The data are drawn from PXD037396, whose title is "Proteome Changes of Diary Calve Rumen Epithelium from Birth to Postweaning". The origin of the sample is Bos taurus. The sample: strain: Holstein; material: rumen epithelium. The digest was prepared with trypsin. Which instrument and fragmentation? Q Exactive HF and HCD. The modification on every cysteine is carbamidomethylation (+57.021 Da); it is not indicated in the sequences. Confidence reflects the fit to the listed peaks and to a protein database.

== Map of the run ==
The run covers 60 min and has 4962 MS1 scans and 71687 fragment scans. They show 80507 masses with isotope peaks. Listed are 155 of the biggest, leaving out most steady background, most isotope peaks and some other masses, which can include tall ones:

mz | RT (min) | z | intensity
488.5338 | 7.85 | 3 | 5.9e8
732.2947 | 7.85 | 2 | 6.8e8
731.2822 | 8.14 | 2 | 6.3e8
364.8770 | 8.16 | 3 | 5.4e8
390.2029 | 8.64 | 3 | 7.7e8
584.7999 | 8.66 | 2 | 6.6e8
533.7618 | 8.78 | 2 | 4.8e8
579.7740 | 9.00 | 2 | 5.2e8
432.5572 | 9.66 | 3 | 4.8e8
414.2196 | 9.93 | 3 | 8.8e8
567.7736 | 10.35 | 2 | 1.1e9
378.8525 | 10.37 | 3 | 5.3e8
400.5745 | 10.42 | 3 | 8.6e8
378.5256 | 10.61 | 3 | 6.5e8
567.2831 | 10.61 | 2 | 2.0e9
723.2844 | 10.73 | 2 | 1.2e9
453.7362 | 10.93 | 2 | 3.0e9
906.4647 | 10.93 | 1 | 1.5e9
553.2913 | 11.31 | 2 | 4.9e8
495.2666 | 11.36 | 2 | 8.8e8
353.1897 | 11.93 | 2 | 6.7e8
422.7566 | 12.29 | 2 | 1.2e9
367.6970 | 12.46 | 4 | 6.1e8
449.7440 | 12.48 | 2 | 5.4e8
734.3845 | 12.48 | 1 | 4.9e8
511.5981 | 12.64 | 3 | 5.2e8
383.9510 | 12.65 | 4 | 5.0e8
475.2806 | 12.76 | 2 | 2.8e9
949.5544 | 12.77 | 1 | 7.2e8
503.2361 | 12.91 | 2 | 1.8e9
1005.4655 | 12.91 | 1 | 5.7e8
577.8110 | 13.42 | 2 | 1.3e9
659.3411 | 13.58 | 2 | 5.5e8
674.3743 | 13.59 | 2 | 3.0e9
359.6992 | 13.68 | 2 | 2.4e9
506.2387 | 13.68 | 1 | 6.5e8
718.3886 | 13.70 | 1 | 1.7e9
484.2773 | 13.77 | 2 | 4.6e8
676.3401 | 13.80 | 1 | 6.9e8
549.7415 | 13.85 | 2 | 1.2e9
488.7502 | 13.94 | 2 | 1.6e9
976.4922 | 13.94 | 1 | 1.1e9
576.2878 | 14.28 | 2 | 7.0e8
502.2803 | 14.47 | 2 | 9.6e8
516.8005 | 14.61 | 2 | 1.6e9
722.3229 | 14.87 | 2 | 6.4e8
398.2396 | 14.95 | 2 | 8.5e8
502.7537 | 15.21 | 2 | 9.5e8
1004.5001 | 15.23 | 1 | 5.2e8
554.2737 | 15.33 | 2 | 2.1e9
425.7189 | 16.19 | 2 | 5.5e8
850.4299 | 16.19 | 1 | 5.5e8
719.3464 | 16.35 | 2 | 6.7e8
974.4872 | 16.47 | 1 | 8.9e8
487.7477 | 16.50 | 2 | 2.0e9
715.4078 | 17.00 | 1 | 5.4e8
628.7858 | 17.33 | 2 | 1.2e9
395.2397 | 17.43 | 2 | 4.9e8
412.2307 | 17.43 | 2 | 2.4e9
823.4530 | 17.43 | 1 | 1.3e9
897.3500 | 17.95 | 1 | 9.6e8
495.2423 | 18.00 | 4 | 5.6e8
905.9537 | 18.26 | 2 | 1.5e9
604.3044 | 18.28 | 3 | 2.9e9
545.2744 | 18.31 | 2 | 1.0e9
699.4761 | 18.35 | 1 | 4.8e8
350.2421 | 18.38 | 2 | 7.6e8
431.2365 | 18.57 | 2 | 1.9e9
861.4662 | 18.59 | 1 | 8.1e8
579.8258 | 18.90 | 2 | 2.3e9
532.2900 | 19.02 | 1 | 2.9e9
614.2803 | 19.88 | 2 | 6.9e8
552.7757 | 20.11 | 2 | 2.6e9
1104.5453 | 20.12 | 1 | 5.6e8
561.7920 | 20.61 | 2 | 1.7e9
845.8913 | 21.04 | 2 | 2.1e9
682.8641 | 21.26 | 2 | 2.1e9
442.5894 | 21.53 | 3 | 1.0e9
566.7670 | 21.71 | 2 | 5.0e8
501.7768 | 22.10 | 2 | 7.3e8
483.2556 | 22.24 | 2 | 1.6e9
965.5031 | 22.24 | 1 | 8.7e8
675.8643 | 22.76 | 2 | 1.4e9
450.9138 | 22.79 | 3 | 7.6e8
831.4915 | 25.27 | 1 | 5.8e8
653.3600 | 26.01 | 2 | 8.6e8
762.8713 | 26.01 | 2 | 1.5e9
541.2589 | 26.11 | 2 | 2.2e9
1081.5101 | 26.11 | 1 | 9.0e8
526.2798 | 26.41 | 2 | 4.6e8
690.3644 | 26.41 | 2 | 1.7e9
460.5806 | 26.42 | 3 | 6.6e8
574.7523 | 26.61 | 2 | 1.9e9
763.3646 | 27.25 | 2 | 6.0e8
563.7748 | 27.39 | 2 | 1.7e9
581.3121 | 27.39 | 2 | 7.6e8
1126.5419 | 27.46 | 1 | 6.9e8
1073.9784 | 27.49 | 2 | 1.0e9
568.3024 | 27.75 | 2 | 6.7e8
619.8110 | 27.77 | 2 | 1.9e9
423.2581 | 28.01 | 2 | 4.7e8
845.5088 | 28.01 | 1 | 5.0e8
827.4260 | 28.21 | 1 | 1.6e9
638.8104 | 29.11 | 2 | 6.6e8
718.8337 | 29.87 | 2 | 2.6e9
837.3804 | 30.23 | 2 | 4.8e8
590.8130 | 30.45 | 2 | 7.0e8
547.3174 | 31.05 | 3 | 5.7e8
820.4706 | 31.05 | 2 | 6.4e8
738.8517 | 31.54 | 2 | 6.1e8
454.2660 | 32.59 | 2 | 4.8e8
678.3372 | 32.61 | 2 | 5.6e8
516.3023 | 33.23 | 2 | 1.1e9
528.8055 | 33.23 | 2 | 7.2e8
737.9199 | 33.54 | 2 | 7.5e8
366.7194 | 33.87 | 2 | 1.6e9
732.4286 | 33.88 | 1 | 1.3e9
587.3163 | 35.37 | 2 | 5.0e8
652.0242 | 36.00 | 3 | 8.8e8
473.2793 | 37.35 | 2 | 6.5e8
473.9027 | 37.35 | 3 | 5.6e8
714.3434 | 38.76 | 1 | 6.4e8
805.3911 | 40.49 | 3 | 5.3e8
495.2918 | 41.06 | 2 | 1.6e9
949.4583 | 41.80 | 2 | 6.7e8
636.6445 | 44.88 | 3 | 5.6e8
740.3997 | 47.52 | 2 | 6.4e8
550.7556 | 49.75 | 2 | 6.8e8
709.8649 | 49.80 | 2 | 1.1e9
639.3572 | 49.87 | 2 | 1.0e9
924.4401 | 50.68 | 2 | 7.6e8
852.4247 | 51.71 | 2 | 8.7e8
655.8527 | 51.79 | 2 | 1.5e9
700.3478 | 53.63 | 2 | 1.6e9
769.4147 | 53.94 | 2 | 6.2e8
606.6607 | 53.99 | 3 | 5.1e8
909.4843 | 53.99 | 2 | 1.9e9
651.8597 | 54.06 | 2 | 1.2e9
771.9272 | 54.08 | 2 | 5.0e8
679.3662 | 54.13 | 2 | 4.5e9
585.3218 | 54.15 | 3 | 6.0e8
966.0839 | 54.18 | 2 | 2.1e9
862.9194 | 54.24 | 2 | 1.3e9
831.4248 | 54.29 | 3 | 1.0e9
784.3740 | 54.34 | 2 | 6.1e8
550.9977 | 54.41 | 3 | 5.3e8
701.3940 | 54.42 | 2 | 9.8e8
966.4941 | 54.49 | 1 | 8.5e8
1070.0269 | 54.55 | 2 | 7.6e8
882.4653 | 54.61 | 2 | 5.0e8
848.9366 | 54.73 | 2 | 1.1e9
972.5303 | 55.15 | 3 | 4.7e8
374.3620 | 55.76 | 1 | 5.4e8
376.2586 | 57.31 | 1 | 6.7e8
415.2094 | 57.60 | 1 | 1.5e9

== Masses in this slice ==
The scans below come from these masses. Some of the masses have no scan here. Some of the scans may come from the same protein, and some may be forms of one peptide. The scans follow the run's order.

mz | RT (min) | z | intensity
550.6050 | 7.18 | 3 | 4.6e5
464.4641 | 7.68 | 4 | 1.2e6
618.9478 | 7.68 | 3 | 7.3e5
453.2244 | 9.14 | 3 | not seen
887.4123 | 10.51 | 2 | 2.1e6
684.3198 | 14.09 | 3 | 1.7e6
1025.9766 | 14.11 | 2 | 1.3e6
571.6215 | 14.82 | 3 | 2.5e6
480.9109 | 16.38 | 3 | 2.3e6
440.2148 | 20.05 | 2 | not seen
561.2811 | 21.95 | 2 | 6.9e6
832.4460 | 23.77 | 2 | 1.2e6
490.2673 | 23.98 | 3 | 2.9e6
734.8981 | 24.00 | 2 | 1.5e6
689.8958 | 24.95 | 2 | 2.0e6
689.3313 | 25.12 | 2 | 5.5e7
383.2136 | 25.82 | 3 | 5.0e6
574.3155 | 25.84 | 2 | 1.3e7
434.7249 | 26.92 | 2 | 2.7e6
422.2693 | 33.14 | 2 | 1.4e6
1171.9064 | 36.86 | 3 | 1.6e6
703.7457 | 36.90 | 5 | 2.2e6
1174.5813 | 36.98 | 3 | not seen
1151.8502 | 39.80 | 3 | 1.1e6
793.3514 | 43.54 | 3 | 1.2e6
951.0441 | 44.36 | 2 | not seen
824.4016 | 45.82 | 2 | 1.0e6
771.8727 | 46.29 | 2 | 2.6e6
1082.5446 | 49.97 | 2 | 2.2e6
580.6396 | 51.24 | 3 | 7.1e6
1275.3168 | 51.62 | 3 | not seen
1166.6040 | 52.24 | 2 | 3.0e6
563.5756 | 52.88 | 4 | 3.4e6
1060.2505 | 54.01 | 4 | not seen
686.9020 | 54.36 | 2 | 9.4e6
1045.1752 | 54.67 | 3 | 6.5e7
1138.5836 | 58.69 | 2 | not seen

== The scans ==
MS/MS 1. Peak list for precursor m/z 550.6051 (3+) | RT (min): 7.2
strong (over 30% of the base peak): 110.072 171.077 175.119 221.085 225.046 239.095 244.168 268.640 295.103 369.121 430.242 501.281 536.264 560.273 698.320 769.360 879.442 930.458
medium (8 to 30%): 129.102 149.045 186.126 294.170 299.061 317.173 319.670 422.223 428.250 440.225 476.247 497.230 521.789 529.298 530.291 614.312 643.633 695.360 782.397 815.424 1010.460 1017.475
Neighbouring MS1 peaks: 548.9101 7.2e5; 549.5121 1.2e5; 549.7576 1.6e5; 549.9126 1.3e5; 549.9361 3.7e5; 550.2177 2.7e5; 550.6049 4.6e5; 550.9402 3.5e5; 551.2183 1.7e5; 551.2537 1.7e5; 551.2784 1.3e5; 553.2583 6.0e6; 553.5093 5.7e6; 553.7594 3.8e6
Call: RHQNPSDGTQTPSPK (99%)
Protein: DNA-3-methyladenine glycosylase II (MPG, F1MKN2)
What each peak is:
  244.168 y2
  428.250 y4
  529.298 y5
  815.424 y8
  930.458 y9
  1017.475 y10
  294.170 b2
  422.223 b3
  536.264 b4
  268.640 b4++
  497.230 b9++
  129.102 y1-H2O
  110.072 imm. H

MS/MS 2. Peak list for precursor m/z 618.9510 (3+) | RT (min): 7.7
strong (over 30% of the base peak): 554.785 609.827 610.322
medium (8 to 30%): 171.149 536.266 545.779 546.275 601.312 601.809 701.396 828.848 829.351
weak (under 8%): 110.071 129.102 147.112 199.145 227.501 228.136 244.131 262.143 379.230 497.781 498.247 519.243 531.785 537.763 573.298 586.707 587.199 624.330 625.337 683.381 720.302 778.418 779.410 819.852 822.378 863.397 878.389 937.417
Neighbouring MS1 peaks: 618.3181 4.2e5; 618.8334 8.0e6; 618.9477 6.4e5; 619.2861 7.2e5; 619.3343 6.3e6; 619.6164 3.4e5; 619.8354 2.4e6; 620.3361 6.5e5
Call: VVGCDHHLDSSKEEDK (90%)
Protein: Papilin (PAPLN, A0AAA9RVQ1)
What each peak is:
  147.112 y1
  262.143 y2
  822.378 y7
  937.417 y8
  828.848 y14++
  878.389 y15++
  199.145 b2
  129.102 y1-H2O
  244.131 y2-H2O
  819.852 y14-H2O++
  171.149 a2
  110.071 imm. H
  829.351 y14++ M+1

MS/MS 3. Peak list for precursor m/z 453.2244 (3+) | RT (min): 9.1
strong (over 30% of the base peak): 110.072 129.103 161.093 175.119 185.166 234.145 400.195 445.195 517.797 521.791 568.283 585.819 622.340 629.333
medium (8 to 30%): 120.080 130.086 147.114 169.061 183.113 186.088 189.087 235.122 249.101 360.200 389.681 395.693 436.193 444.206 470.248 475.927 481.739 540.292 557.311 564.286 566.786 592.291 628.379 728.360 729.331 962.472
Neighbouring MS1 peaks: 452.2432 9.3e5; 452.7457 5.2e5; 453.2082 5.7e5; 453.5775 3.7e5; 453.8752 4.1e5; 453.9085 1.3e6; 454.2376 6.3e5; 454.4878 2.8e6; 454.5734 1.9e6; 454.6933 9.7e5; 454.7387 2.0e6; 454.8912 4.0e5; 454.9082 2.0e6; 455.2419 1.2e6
Call: NREPAPEAMSQK (90%)
Protein: Specifically androgen-regulated gene protein (SARG, A5D7K1)
What each peak is:
  147.114 y1
  564.286 y5
  395.693 y7++
  400.195 b3
  568.283 b5
  129.103 y1-H2O
  130.086 y1-NH3
  540.292 a5

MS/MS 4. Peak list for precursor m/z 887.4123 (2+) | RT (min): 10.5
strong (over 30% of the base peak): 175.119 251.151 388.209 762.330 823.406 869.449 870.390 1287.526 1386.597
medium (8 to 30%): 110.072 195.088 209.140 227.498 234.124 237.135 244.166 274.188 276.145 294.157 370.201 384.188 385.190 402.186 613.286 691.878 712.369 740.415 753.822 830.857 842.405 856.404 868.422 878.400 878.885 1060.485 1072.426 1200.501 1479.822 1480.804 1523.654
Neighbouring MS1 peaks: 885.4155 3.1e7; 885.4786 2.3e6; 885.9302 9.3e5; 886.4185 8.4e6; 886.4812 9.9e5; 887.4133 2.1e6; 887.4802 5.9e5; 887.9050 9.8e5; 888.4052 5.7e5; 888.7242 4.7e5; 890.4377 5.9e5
Call: LHHVSQSDSGEYVCR (90%)
Protein: Basement membrane-specific heparan sulfate proteoglycan core protein (HSPG2, A0AAA9TDR0)
What each peak is:
  175.119 y1
  1200.501 y10
  1287.526 y11
  1386.597 y12
  1523.654 y13
  762.330 y13++
  830.857 y14++
  251.151 b2
  388.209 b3
  753.822 y13-NH3++
  370.201 b3-H2O
  878.400 precursor-H2O++
  878.885 precursor-NH3++
  209.140 HV-CO internal
  237.135 HV internal
  110.072 imm. H

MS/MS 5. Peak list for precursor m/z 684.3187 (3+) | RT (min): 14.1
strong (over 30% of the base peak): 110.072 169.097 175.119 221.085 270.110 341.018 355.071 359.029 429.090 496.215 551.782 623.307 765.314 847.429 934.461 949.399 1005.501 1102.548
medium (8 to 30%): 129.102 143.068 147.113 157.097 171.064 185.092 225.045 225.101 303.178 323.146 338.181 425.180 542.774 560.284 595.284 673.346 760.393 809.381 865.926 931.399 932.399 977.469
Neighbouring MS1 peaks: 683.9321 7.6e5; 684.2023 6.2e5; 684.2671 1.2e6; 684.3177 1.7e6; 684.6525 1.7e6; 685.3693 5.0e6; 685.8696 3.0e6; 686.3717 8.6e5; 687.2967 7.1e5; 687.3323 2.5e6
Call: HSEAAPGDPSPASSSLQEQR (99%)
Protein: Specifically androgen-regulated gene protein (SARG, A5D7K1)
What each peak is:
  175.119 y1
  303.178 y2
  560.284 y4
  760.393 y6
  847.429 y7
  934.461 y8
  1005.501 y9
  1102.548 y10
  551.782 y10++
  595.284 y11++
  225.101 b2
  425.180 b4
  496.215 b5
  765.314 b8
  949.399 b10
  542.774 y10-H2O++
  931.399 b10-H2O
  157.097 PS-CO internal
  169.097 AP internal
  185.092 PS internal
  270.110 PGD internal
  110.072 imm. H
  932.399 b10-H2O M+1

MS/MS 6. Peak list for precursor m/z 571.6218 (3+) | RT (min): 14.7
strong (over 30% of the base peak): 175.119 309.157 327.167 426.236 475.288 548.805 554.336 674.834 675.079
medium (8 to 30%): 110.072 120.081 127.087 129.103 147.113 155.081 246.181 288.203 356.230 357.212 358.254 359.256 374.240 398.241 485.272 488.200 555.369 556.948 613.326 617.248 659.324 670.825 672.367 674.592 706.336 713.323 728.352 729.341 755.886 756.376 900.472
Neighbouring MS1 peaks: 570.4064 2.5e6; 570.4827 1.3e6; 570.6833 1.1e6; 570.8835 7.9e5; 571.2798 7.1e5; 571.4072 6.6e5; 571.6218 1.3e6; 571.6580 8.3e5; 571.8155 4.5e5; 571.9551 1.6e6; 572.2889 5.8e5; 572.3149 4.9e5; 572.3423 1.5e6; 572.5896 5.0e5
Call: TRDDEPACGRPLGIR (99%)
Protein: Adipocyte plasma membrane-associated protein (APMAP, Q3T0E5)
What each peak is:
  175.119 y1
  288.203 y2
  555.369 y5
  356.230 y6++
  548.805 y10++
  613.326 y11++
  728.352 y13++
  617.248 b5
  713.323 b13++

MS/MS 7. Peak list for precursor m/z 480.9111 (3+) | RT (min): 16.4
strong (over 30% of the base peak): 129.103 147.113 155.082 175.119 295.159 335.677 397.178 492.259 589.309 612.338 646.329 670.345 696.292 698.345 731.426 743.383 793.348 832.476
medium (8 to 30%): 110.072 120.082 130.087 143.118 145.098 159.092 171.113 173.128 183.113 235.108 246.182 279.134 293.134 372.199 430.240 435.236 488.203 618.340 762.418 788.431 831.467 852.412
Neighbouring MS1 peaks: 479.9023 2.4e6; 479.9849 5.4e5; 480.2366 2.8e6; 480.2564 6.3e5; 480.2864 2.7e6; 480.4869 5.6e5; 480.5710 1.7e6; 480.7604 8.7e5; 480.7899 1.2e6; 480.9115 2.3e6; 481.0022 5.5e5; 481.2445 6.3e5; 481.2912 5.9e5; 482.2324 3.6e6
Call: GCNRPLPGPGPYR (99%)
Protein: Uroplakin-3b-like protein 1 (UPK3BL1, A6QQ85)
What each peak is:
  175.119 y1
  435.236 y3
  492.259 y4
  589.309 y5
  295.159 y5++
  646.329 y6
  743.383 y7
  372.199 y7++
  612.338 y11++
  488.203 b4
  293.134 b5++
  698.345 b6
  852.412 b8
  670.345 a6
  155.082 PG internal

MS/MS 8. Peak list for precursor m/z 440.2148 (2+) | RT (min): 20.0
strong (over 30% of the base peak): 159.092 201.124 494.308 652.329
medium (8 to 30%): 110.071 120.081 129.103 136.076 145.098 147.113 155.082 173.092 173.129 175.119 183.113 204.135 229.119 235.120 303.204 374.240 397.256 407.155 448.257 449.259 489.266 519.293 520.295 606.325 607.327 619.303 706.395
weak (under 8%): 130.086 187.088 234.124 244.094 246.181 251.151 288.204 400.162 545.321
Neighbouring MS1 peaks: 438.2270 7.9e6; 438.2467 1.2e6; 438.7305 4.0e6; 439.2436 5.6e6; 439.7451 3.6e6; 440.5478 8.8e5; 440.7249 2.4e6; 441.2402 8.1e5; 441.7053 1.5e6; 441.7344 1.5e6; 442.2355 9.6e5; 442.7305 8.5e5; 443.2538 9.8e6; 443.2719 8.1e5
Call: LM[Oxidation]SDNGVK (80%)
Protein: Succinate--CoA ligase [GDP-forming] subunit beta, mitochondrial (SUCLG2, Q3MHX5), if the peptide is right
What each peak is:
  147.113 y1
  246.181 y2
  303.204 y3
  619.303 y6
  129.103 y1-H2O
  130.086 y1-NH3

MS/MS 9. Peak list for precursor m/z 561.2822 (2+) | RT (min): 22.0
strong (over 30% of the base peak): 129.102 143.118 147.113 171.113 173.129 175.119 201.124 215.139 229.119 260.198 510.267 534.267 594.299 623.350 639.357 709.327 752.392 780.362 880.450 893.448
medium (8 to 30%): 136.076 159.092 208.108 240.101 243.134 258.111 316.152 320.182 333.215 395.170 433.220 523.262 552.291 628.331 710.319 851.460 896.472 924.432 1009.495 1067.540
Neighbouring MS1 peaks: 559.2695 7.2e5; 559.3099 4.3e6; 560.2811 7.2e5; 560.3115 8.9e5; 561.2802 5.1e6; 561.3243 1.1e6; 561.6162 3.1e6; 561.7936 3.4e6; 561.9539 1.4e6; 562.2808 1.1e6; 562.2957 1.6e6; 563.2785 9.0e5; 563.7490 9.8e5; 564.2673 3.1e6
Call: VELADAGQYR (99%)
Protein: Basement membrane-specific heparan sulfate proteoglycan core protein (HSPG2, A0AAA9TDR0)
What each peak is:
  175.119 y1
  523.262 y4
  594.299 y5
  709.327 y6
  780.362 y7
  893.448 y8
  229.119 b2
  201.124 a2
  258.111 ADA internal
  136.076 imm. Y
Probably mixed in: LEQEIATYR (2+, m/z 561.79): b2 243.134, y4 510.267, y5 623.350, y6 752.392, y7 880.450, y8 1009.495

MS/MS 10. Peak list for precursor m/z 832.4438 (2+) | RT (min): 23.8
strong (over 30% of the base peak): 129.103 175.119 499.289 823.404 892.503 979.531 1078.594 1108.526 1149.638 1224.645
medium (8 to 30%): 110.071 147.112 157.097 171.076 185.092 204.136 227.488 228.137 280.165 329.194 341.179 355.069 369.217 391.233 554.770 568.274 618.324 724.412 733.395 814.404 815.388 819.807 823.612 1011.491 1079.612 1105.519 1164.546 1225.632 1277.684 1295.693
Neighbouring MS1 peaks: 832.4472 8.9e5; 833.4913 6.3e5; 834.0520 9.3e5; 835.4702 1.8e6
Call: ETGVQAVSPAPAQVPGR (99%)
Protein: Specifically androgen-regulated gene protein (SARG, A5D7K1)
What each peak is:
  175.119 y1
  329.194 y3
  724.412 y7
  892.503 y9
  979.531 y10
  1078.594 y11
  1149.638 y12
  1277.684 y13
  568.274 b6-H2O

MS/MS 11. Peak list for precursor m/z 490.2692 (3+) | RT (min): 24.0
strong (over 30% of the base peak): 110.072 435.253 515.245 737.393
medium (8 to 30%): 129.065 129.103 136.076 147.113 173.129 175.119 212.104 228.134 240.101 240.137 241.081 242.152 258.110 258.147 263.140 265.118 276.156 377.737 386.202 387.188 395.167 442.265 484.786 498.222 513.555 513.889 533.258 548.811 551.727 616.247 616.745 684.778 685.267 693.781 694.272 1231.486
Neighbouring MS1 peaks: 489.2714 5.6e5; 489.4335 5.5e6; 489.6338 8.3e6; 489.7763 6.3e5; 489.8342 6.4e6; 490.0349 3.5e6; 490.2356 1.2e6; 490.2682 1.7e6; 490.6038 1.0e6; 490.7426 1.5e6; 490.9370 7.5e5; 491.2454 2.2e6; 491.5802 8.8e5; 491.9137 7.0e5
Call: DGSLQVN[Deamidated]GGRPVLR (85%)
Protein: Basement membrane-specific heparan sulfate proteoglycan core protein (HSPG2, A0AAA9TDR0)
What each peak is:
  175.119 y1
  377.737 y7++
  435.253 y8++
  484.786 y9++
  548.811 y10++
  533.258 b11-NH3++

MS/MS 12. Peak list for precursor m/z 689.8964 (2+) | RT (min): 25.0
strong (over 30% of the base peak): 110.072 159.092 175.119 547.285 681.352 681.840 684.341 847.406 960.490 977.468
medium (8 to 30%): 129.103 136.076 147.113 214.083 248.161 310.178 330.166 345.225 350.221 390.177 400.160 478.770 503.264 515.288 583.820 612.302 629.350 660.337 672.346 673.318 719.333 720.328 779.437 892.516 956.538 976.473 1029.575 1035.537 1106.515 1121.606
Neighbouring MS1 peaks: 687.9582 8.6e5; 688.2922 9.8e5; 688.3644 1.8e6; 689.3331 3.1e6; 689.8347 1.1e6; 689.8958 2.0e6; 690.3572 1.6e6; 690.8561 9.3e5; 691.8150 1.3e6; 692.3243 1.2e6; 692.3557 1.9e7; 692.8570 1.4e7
Call: LVHHILQDIYK (99%)
Protein: THUMP domain-containing protein 1 (THUMPD1, Q24K03)
What each peak is:
  147.113 y1
  310.178 y2
  779.437 y6
  892.516 y7
  1029.575 y8
  515.288 y8++
  583.820 y9++
  350.221 b3
  956.538 b8
  478.770 b8++
  129.103 y1-H2O
  110.072 imm. H
  136.076 imm. Y

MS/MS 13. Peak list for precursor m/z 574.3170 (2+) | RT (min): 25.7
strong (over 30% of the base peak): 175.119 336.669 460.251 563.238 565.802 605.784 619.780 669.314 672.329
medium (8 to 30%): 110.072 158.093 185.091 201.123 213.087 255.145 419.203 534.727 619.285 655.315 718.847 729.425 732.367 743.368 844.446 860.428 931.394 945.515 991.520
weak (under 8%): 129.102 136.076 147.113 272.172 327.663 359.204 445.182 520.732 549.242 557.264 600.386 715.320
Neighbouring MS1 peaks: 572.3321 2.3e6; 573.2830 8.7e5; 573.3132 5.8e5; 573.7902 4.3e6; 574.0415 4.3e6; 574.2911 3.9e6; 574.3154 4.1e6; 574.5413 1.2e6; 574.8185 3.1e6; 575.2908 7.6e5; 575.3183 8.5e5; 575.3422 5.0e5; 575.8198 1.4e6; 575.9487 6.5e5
Call: RFDEAIQLR (99%)
Protein: ATP-dependent 6-phosphofructokinase, liver type (PFKL, A1A4J1)
What each peak is:
  175.119 y1
  600.386 y5
  729.425 y6
  844.446 y7
  991.520 y8
  419.203 b3
  619.285 b5
  732.367 b6
  860.428 b7
  158.093 y1-NH3
  565.802 precursor-NH3++

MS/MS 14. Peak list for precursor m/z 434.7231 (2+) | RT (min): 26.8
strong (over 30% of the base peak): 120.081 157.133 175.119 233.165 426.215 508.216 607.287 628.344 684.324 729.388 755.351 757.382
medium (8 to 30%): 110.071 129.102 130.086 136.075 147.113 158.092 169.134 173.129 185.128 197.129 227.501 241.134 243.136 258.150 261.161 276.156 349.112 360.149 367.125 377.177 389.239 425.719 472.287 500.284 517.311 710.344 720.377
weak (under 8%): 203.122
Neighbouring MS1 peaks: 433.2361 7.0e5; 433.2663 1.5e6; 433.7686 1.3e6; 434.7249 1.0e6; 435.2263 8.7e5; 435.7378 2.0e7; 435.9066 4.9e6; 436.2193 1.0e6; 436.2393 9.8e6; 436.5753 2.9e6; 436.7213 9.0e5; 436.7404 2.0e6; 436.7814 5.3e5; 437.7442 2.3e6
Call: FLVMSDR with an M+1 precursor (99%)
Protein: Uroplakin-3b-like protein 1 (UPK3BL1, A6QQ85)
What each peak is:
  175.119 y1
  377.177 y3
  508.216 y4
  607.287 y5
  720.377 y6
  261.161 b2
  158.092 y1-NH3
  360.149 y3-NH3
  233.165 a2
  120.081 imm. F

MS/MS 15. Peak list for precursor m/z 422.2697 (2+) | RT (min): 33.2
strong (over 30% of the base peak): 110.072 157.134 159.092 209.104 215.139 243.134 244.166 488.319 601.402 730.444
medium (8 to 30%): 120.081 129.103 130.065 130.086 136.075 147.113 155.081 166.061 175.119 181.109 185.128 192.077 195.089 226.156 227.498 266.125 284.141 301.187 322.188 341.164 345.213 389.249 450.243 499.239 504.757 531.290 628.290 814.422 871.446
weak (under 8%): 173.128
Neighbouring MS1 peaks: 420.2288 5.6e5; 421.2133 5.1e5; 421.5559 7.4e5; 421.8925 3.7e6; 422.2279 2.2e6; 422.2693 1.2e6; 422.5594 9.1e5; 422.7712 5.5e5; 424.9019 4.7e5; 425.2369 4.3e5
Call: IEIVTLR (99%)
Protein: Rab GTPase-binding effector protein 2 (RABEP2, A4FUG8)
What each peak is:
  175.119 y1
  389.249 y3
  488.319 y4
  601.402 y5
  730.444 y6
  243.134 b2
  215.139 a2

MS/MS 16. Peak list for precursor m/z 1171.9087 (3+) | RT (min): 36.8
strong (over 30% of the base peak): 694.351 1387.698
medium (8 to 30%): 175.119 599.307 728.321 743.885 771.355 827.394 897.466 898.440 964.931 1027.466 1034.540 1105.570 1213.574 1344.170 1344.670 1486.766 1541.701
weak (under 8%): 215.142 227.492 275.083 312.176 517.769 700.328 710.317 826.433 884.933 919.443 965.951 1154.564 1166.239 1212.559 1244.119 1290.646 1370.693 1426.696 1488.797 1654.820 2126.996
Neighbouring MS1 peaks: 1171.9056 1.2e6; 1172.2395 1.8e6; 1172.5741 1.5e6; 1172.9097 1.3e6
Call: IESSSSHVAEGQTLDLNCVVPGQAHAQVTWHR (99%)
Protein: Basement membrane-specific heparan sulfate proteoglycan core protein (HSPG2, A0AAA9TDR0)
What each peak is:
  175.119 y1
  312.176 y2
  599.307 y4
  826.433 y6
  897.466 y7
  1034.540 y8
  517.769 y8++
  1105.570 y9
  1290.646 y11
  1387.698 y12
  694.351 y12++
  1486.766 y13
  743.885 y13++
  1244.119 y22++
  1344.170 y24++
  728.321 b7
  827.394 b8
  898.440 b9
  1027.466 b10
  1212.559 b12
  1426.696 b14
  1541.701 b15
  771.355 b15++
  1654.820 b16
  884.933 b17++
  964.931 b18++
  2126.996 b20
  1370.693 y12-NH3
  710.317 b7-H2O
  215.142 a2
  700.328 a7
  1166.239 precursor-NH3+++
  275.083 NC internal
  1344.670 y24++ M+1

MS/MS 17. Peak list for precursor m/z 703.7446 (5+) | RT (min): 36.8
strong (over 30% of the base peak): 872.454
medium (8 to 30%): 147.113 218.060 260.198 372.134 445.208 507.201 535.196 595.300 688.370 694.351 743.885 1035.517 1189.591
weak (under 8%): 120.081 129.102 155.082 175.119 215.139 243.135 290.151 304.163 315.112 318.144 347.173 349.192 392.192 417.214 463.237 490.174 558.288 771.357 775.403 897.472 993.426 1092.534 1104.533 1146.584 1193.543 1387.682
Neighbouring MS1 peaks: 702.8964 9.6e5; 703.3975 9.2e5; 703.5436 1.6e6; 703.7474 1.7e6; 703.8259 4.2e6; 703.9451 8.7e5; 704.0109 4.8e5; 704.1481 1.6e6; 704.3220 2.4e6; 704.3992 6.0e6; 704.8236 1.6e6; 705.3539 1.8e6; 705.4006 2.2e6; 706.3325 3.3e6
Call: IESSSSHVAEGQTLDLNCVVPGQAHAQVTWHR with an M+1 precursor (50%) / IESSSSHVAEGQTLDLN[Deamidated]CVVPGQAHAQVTWHR (5%)
Deamidation and a 13C precursor both add about 1 Da.
Protein: Basement membrane-specific heparan sulfate proteoglycan core protein (HSPG2, A0AAA9TDR0), if the peptide is right
What each peak is (top candidate):
  175.119 y1
  897.472 y7
  694.351 y12++
  463.237 y12+++
  743.885 y13++
  243.135 b2
  771.357 b15++
  1092.534 y19-NH3++
  215.139 a2

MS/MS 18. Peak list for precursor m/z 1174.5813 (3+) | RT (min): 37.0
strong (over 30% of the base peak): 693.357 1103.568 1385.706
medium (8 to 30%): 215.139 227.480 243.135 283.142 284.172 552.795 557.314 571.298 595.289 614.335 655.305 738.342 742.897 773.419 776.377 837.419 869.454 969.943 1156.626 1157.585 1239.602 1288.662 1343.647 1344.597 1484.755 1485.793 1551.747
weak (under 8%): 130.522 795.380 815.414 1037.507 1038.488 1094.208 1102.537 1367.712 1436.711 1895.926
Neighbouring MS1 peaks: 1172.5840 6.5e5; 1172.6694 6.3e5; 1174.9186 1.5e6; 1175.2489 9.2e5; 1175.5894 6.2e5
Call: IEPSSSHVAEGQTLDLNCVVPGQPHAQVTWHK (90%)
Protein: Basement membrane-specific heparan sulfate proteoglycan core protein (HSPG2, A0AAA9TDR0)
What each peak is:
  284.172 y2
  571.298 y4
  869.454 y7
  1103.568 y9
  1288.662 y11
  1385.706 y12
  693.357 y12++
  1484.755 y13
  742.897 y13++
  243.135 b2
  738.342 b7
  837.419 b8
  1037.507 b10
  1436.711 b14
  1551.747 b15
  776.377 b15++
  969.943 b18++
  1367.712 y12-H2O
  215.139 a2
  283.142 PGQ internal
  595.289 PSSSHV internal

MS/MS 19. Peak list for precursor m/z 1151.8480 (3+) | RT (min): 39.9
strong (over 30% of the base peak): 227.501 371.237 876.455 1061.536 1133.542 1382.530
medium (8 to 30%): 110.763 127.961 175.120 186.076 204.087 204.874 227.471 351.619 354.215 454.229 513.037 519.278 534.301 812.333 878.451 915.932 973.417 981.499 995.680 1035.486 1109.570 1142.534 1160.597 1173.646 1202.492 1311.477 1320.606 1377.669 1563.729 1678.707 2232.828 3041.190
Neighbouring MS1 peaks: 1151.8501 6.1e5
Call: GSQFGCCYDHVAPAAGPLGEGCVGQPSSAYPVR with an M+2 precursor (90%)
Protein: Papilin (PAPLN, A0AAA9RVQ1)
What each peak is:
  175.120 y1
  371.237 y3
  534.301 y4
  876.455 y8
  1061.536 y10
  1160.597 y11
  1377.669 y13
  1563.729 y15
  915.932 y18++
  1311.477 b11
  1382.530 b12
  1678.707 b16
  973.417 b19++
  354.215 y3-NH3
  454.229 PLGEG internal

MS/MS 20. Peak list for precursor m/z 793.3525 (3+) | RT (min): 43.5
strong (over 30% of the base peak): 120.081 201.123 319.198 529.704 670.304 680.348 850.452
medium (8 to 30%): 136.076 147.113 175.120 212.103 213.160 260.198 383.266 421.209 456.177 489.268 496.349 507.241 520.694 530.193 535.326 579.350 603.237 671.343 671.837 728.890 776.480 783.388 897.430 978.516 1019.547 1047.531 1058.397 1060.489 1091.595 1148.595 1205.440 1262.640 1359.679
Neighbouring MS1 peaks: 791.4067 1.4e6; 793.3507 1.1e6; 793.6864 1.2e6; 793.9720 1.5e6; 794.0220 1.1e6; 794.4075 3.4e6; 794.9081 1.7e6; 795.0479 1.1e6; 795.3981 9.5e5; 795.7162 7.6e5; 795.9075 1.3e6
Call: CHEHYTTEFLYNLYSSEGK (90%)
Protein: ATP-dependent 6-phosphofructokinase, liver type (PFKL, A1A4J1)
What each peak is:
  147.113 y1
  507.241 y5
  670.304 y6
  783.388 y7
  897.430 y8
  1060.489 y9
  1058.397 b8
  529.704 b8++
  603.237 b9++
  456.177 b7-H2O++
  520.694 b8-H2O++
  120.081 imm. F
  136.076 imm. Y

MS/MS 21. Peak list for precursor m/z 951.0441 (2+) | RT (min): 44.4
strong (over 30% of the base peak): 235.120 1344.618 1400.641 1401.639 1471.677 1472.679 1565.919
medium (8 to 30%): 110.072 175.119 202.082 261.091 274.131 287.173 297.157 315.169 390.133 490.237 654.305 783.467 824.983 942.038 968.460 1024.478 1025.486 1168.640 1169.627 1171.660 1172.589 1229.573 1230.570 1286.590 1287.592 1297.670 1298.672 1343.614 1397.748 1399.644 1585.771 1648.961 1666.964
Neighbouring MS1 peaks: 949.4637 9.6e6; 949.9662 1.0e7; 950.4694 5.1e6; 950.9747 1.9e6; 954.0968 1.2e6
Call: HPTPLALGQFHTVTLLR (90%)
Protein: Basement membrane-specific heparan sulfate proteoglycan core protein (HSPG2, A0AAA9TDR0)
What each peak is:
  175.119 y1
  1171.660 y10
  1565.919 y14
  783.467 y14++
  1666.964 y15
  235.120 b2
  1648.961 y15-H2O
  824.983 y15-H2O++
  942.038 precursor-H2O++
  110.072 imm. H
Probably mixed in: GGSLLAGGGGFGGGSLYGGGGSR (2+, m/z 949.46): b3 202.082, b4 315.169, y6 490.237, y12 1024.478, y17 1399.644

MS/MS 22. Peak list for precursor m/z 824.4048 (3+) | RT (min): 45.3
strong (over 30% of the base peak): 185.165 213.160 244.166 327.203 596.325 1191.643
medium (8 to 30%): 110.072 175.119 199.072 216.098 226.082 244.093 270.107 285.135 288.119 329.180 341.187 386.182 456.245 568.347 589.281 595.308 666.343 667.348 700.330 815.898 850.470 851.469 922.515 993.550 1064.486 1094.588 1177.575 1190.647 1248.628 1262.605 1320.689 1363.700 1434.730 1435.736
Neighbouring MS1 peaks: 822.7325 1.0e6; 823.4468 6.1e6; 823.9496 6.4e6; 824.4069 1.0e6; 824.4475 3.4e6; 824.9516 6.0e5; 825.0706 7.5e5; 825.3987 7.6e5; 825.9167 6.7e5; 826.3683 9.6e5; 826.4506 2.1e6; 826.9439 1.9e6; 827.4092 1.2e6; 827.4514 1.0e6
Call: ESAVFDAVMICSGHHVYPNIPK (60%)
Protein: Flavin-containing monooxygenase 3 (FMO3, Q8HYJ9), if the peptide is right
What each peak is:
  244.166 y2
  568.347 y5
  1248.628 y11
  288.119 b3
  199.072 b2-H2O
  270.107 b3-H2O
  110.072 imm. H
Probably mixed in: VINEPTAAALAYGLDK (2+, m/z 823.45): b2 213.160, b3 327.203, b4 456.245, y5 595.308, y6 666.343, y8 850.470, y12 1190.647

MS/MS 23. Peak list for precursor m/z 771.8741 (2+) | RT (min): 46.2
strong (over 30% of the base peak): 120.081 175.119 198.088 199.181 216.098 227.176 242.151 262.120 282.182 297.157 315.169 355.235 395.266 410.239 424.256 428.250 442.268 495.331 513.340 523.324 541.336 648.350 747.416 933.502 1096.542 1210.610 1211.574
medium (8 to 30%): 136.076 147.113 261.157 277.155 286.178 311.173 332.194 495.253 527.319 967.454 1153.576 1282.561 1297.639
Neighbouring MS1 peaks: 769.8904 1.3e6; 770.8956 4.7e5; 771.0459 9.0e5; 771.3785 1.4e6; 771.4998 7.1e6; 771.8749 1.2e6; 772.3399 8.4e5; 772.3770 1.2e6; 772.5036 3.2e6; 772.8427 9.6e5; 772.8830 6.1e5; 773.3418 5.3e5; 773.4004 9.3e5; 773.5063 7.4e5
Call: ASSSGGYWVSMAAIR (99%)
Protein: Adipocyte plasma membrane-associated protein (APMAP, Q3T0E5)
What each peak is:
  175.119 y1
  648.350 y6
  747.416 y7
  933.502 y8
  1096.542 y9
  1153.576 y10
  1210.610 y11
  1297.639 y12
  136.076 imm. Y

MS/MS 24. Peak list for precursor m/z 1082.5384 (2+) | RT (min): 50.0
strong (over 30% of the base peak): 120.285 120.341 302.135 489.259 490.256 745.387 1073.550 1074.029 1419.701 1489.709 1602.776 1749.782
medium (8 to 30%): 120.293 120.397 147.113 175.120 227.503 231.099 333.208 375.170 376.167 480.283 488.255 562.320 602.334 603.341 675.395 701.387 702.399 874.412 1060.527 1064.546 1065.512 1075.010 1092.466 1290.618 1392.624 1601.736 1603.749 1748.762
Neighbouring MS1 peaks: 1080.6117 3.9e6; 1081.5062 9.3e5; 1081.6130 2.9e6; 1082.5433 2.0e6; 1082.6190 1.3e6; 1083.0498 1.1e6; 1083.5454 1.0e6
Call: no peptide assigned

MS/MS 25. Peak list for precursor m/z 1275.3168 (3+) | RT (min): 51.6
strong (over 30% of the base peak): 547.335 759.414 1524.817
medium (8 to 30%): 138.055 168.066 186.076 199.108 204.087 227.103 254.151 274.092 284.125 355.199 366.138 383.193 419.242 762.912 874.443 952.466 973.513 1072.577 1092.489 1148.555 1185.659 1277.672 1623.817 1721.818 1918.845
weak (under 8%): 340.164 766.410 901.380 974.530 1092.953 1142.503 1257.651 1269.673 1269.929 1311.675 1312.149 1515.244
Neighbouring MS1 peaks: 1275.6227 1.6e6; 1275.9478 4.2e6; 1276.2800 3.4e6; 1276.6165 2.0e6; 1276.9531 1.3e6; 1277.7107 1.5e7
Call: unassigned

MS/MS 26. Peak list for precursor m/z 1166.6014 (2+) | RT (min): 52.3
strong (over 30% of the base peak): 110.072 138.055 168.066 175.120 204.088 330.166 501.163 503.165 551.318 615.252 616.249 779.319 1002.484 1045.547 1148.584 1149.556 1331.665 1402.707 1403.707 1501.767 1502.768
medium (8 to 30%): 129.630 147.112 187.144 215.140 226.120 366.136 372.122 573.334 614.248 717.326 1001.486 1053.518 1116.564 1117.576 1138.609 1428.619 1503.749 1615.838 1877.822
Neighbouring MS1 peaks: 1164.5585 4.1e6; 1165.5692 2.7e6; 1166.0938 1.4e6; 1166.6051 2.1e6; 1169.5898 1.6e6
Call: TLDLNCLVASQAPHTITWYK with an M+1 precursor (90%)
Protein: Basement membrane-specific heparan sulfate proteoglycan core protein (HSPG2, A0AAA9TDR0)
What each peak is:
  147.112 y1
  1045.547 y8
  1116.564 y9
  1331.665 y11
  1402.707 y12
  1501.767 y13
  215.140 b2
  330.166 b3
  717.326 b6
  1502.768 b14-H2O
  1503.749 b14-NH3
  1002.484 b18-H2O++
  187.144 a2
  110.072 imm. H
  1117.576 y9 M+1
  1403.707 y12 M+1

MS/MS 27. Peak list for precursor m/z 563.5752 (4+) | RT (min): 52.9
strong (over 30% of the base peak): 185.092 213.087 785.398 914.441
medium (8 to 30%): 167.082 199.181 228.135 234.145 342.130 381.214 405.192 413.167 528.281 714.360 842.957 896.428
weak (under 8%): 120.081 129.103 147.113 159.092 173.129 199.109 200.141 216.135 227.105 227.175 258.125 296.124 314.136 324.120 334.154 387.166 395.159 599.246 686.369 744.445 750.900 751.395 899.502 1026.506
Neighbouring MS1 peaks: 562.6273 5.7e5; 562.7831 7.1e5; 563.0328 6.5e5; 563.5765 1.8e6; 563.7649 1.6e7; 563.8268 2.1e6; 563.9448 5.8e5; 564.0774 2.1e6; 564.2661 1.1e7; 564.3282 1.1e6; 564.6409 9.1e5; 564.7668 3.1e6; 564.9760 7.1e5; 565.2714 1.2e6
Call: LNIIIIAEGAIDRN[Deamidated]GKPISSR (75%)
Protein: ATP-dependent 6-phosphofructokinase, liver type (PFKL, A1A4J1), if the peptide is right
What each peak is:
  744.445 y7
  686.369 y13++
  750.900 y14++
  842.957 y16++
  899.502 y17++
  228.135 b2
  200.141 a2

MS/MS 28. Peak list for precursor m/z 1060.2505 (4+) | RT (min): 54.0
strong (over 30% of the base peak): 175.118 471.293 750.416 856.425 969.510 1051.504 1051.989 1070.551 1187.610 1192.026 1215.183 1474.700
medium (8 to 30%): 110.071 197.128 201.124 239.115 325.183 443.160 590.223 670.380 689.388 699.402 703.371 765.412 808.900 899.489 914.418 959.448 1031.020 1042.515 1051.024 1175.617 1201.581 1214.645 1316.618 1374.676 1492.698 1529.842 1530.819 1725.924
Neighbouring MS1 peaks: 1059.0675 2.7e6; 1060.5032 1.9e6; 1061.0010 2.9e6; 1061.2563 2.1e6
Call: ISEGTAQTYSHLNIAGLVGSIDNDFCGTDMTIGTDSALHR (60%)
Protein: ATP-dependent 6-phosphofructokinase, liver type (PFKL, A1A4J1), if the peptide is right
What each peak is:
  175.118 y1
  856.425 y8
  969.510 y9
  1070.551 y10
  1201.581 y11
  1316.618 y12
  1474.700 y14
  1192.026 y22++
  201.124 b2
  110.071 imm. H

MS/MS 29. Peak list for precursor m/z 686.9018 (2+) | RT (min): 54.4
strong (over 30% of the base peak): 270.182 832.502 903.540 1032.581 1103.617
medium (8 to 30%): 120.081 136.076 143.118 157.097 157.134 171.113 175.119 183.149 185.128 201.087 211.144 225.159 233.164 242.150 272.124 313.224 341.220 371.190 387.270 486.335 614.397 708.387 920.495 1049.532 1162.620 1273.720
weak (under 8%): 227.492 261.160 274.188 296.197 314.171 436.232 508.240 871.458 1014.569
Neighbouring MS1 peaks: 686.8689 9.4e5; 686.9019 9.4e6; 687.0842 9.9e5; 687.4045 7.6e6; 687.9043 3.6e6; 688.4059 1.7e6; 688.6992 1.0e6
Call: VGLAEAFAQVLVR (99%)
Protein: Basement membrane-specific heparan sulfate proteoglycan core protein (HSPG2, A0AAA9TDR0)
What each peak is:
  175.119 y1
  274.188 y2
  387.270 y3
  486.335 y4
  614.397 y5
  832.502 y7
  903.540 y8
  1032.581 y9
  1103.617 y10
  1273.720 y12
  157.097 b2
  270.182 b3
  341.220 b4
  1014.569 y9-H2O
  313.224 a4
  143.118 GL-CO internal
  157.134 LA-CO internal
  171.113 GL internal
  185.128 LA internal
  201.087 AE internal
  242.150 GLA internal
  272.124 AEA internal
  314.171 LAE internal
  371.190 GLAE internal
  120.081 imm. F

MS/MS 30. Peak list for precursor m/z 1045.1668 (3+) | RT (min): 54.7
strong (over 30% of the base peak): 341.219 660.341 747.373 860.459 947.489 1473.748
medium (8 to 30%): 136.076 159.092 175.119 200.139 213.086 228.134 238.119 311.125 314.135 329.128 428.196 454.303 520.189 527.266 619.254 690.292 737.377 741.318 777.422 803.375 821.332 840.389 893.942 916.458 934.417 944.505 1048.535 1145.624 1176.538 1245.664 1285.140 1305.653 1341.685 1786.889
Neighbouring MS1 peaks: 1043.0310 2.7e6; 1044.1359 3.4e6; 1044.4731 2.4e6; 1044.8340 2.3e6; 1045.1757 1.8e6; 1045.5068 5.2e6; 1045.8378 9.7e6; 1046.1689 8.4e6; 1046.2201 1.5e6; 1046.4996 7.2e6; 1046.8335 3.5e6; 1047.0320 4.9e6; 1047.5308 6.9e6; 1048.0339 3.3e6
Call: unassigned

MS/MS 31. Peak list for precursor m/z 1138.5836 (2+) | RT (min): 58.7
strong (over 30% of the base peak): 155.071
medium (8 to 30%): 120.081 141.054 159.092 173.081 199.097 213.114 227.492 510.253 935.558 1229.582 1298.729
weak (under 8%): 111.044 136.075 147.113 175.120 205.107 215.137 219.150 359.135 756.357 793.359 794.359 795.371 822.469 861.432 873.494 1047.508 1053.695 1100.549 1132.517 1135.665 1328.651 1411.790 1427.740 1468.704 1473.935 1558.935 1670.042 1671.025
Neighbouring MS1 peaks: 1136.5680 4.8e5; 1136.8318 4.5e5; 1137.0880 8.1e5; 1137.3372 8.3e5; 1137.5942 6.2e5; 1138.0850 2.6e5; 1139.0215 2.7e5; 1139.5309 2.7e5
Call: not identified

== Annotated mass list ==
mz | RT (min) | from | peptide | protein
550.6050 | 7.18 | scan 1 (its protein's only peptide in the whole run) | RHQNPSDGTQTPSPK | MPG (rests on one peptide)
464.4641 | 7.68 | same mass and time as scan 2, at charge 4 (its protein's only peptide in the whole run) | VVGCDHHLDSSKEEDK | PAPLN (rests on one peptide)
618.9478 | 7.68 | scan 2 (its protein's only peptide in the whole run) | VVGCDHHLDSSKEEDK | PAPLN (rests on one peptide)
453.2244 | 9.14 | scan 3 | NREPAPEAMSQK | SARG
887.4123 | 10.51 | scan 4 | LHHVSQSDSGEYVCR | HSPG2
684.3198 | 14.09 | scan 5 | HSEAAPGDPSPASSSLQEQR | SARG
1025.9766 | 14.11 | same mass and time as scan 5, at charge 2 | HSEAAPGDPSPASSSLQEQR | SARG
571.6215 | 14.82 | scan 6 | TRDDEPACGRPLGIR | APMAP
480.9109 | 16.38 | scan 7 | GCNRPLPGPGPYR | UPK3BL1
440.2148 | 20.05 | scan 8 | LM[Oxidation]SDNGVK (uncertain) | SUCLG2, if the peptide is right
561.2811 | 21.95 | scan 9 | VELADAGQYR | HSPG2
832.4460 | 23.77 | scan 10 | ETGVQAVSPAPAQVPGR | SARG
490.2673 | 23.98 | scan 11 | DGSLQVN[Deamidated]GGRPVLR | HSPG2
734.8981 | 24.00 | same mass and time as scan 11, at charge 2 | DGSLQVN[Deamidated]GGRPVLR | HSPG2
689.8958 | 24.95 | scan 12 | LVHHILQDIYK | THUMPD1
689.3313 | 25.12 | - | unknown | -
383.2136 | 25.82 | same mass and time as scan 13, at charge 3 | RFDEAIQLR | PFKL
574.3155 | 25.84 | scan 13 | RFDEAIQLR | PFKL
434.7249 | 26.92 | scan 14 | FLVMSDR with an M+1 precursor | UPK3BL1
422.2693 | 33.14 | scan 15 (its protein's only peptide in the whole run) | IEIVTLR | RABEP2 (rests on one peptide)
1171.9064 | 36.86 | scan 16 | IESSSSHVAEGQTLDLNCVVPGQAHAQVTWHR | HSPG2
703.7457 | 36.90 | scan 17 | IESSSSHVAEGQTLDLNCVVPGQAHAQVTWHR with an M+1 precursor (uncertain) | HSPG2, if the peptide is right
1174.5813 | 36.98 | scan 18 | IEPSSSHVAEGQTLDLNCVVPGQPHAQVTWHK | HSPG2
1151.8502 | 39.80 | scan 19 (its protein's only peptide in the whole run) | GSQFGCCYDHVAPAAGPLGEGCVGQPSSAYPVR with an M+2 precursor | PAPLN (rests on one peptide)
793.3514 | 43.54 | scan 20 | CHEHYTTEFLYNLYSSEGK | PFKL
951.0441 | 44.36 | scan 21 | HPTPLALGQFHTVTLLR | HSPG2
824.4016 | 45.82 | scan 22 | ESAVFDAVMICSGHHVYPNIPK (uncertain) | FMO3, if the peptide is right
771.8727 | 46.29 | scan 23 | ASSSGGYWVSMAAIR | APMAP
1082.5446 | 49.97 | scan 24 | unknown | -
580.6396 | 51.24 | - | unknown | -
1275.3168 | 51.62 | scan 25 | unknown | -
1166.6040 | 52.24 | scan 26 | TLDLNCLVASQAPHTITWYK with an M+1 precursor | HSPG2
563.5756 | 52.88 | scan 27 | LNIIIIAEGAIDRN[Deamidated]GKPISSR (uncertain) | PFKL, if the peptide is right
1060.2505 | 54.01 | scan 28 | ISEGTAQTYSHLNIAGLVGSIDNDFCGTDMTIGTDSALHR (uncertain) | PFKL, if the peptide is right
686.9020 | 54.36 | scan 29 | VGLAEAFAQVLVR | HSPG2
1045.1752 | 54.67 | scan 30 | unknown | -
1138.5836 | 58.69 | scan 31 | unknown | -

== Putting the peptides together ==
- Scans 2 and 19: 2 peptides of Papilin (PAPLN, A0AAA9RVQ1). These scans cover residues 176-191 and 757-789 of its 1313 residues.
- Scans 3, 5 and 10: 3 peptides of Specifically androgen-regulated gene protein (SARG, A5D7K1). These scans cover residues 238-249, 325-344 and 376-392 of its 597 residues.
- Scans 4, 9, 11, 16, 18, 21, 26 and 29: 8 peptides of Basement membrane-specific heparan sulfate proteoglycan core protein (HSPG2, A0AAA9TDR0). These scans cover residues 2356-2387, 2561-2580, 2742-2773, 2989-3003, 3381-3393, 3555-3564, 3758-3774 and 4034-4047 of its 4401 residues. Scan 17 may belong here too.
- Scans 6 and 23: 2 peptides of Adipocyte plasma membrane-associated protein (APMAP, Q3T0E5). These scans cover residues 141-155 and 309-323 of its 412 residues.
- Scans 7 and 14: 2 peptides of Uroplakin-3b-like protein 1 (UPK3BL1, A6QQ85). These scans cover residues 140-152 and 155-161 of its 253 residues.
- Scans 13 and 20: 2 peptides of ATP-dependent 6-phosphofructokinase, liver type (PFKL, A1A4J1). These scans cover residues 366-374 and 630-648 of its 780 residues. Scans 27 and 28 may belong here too.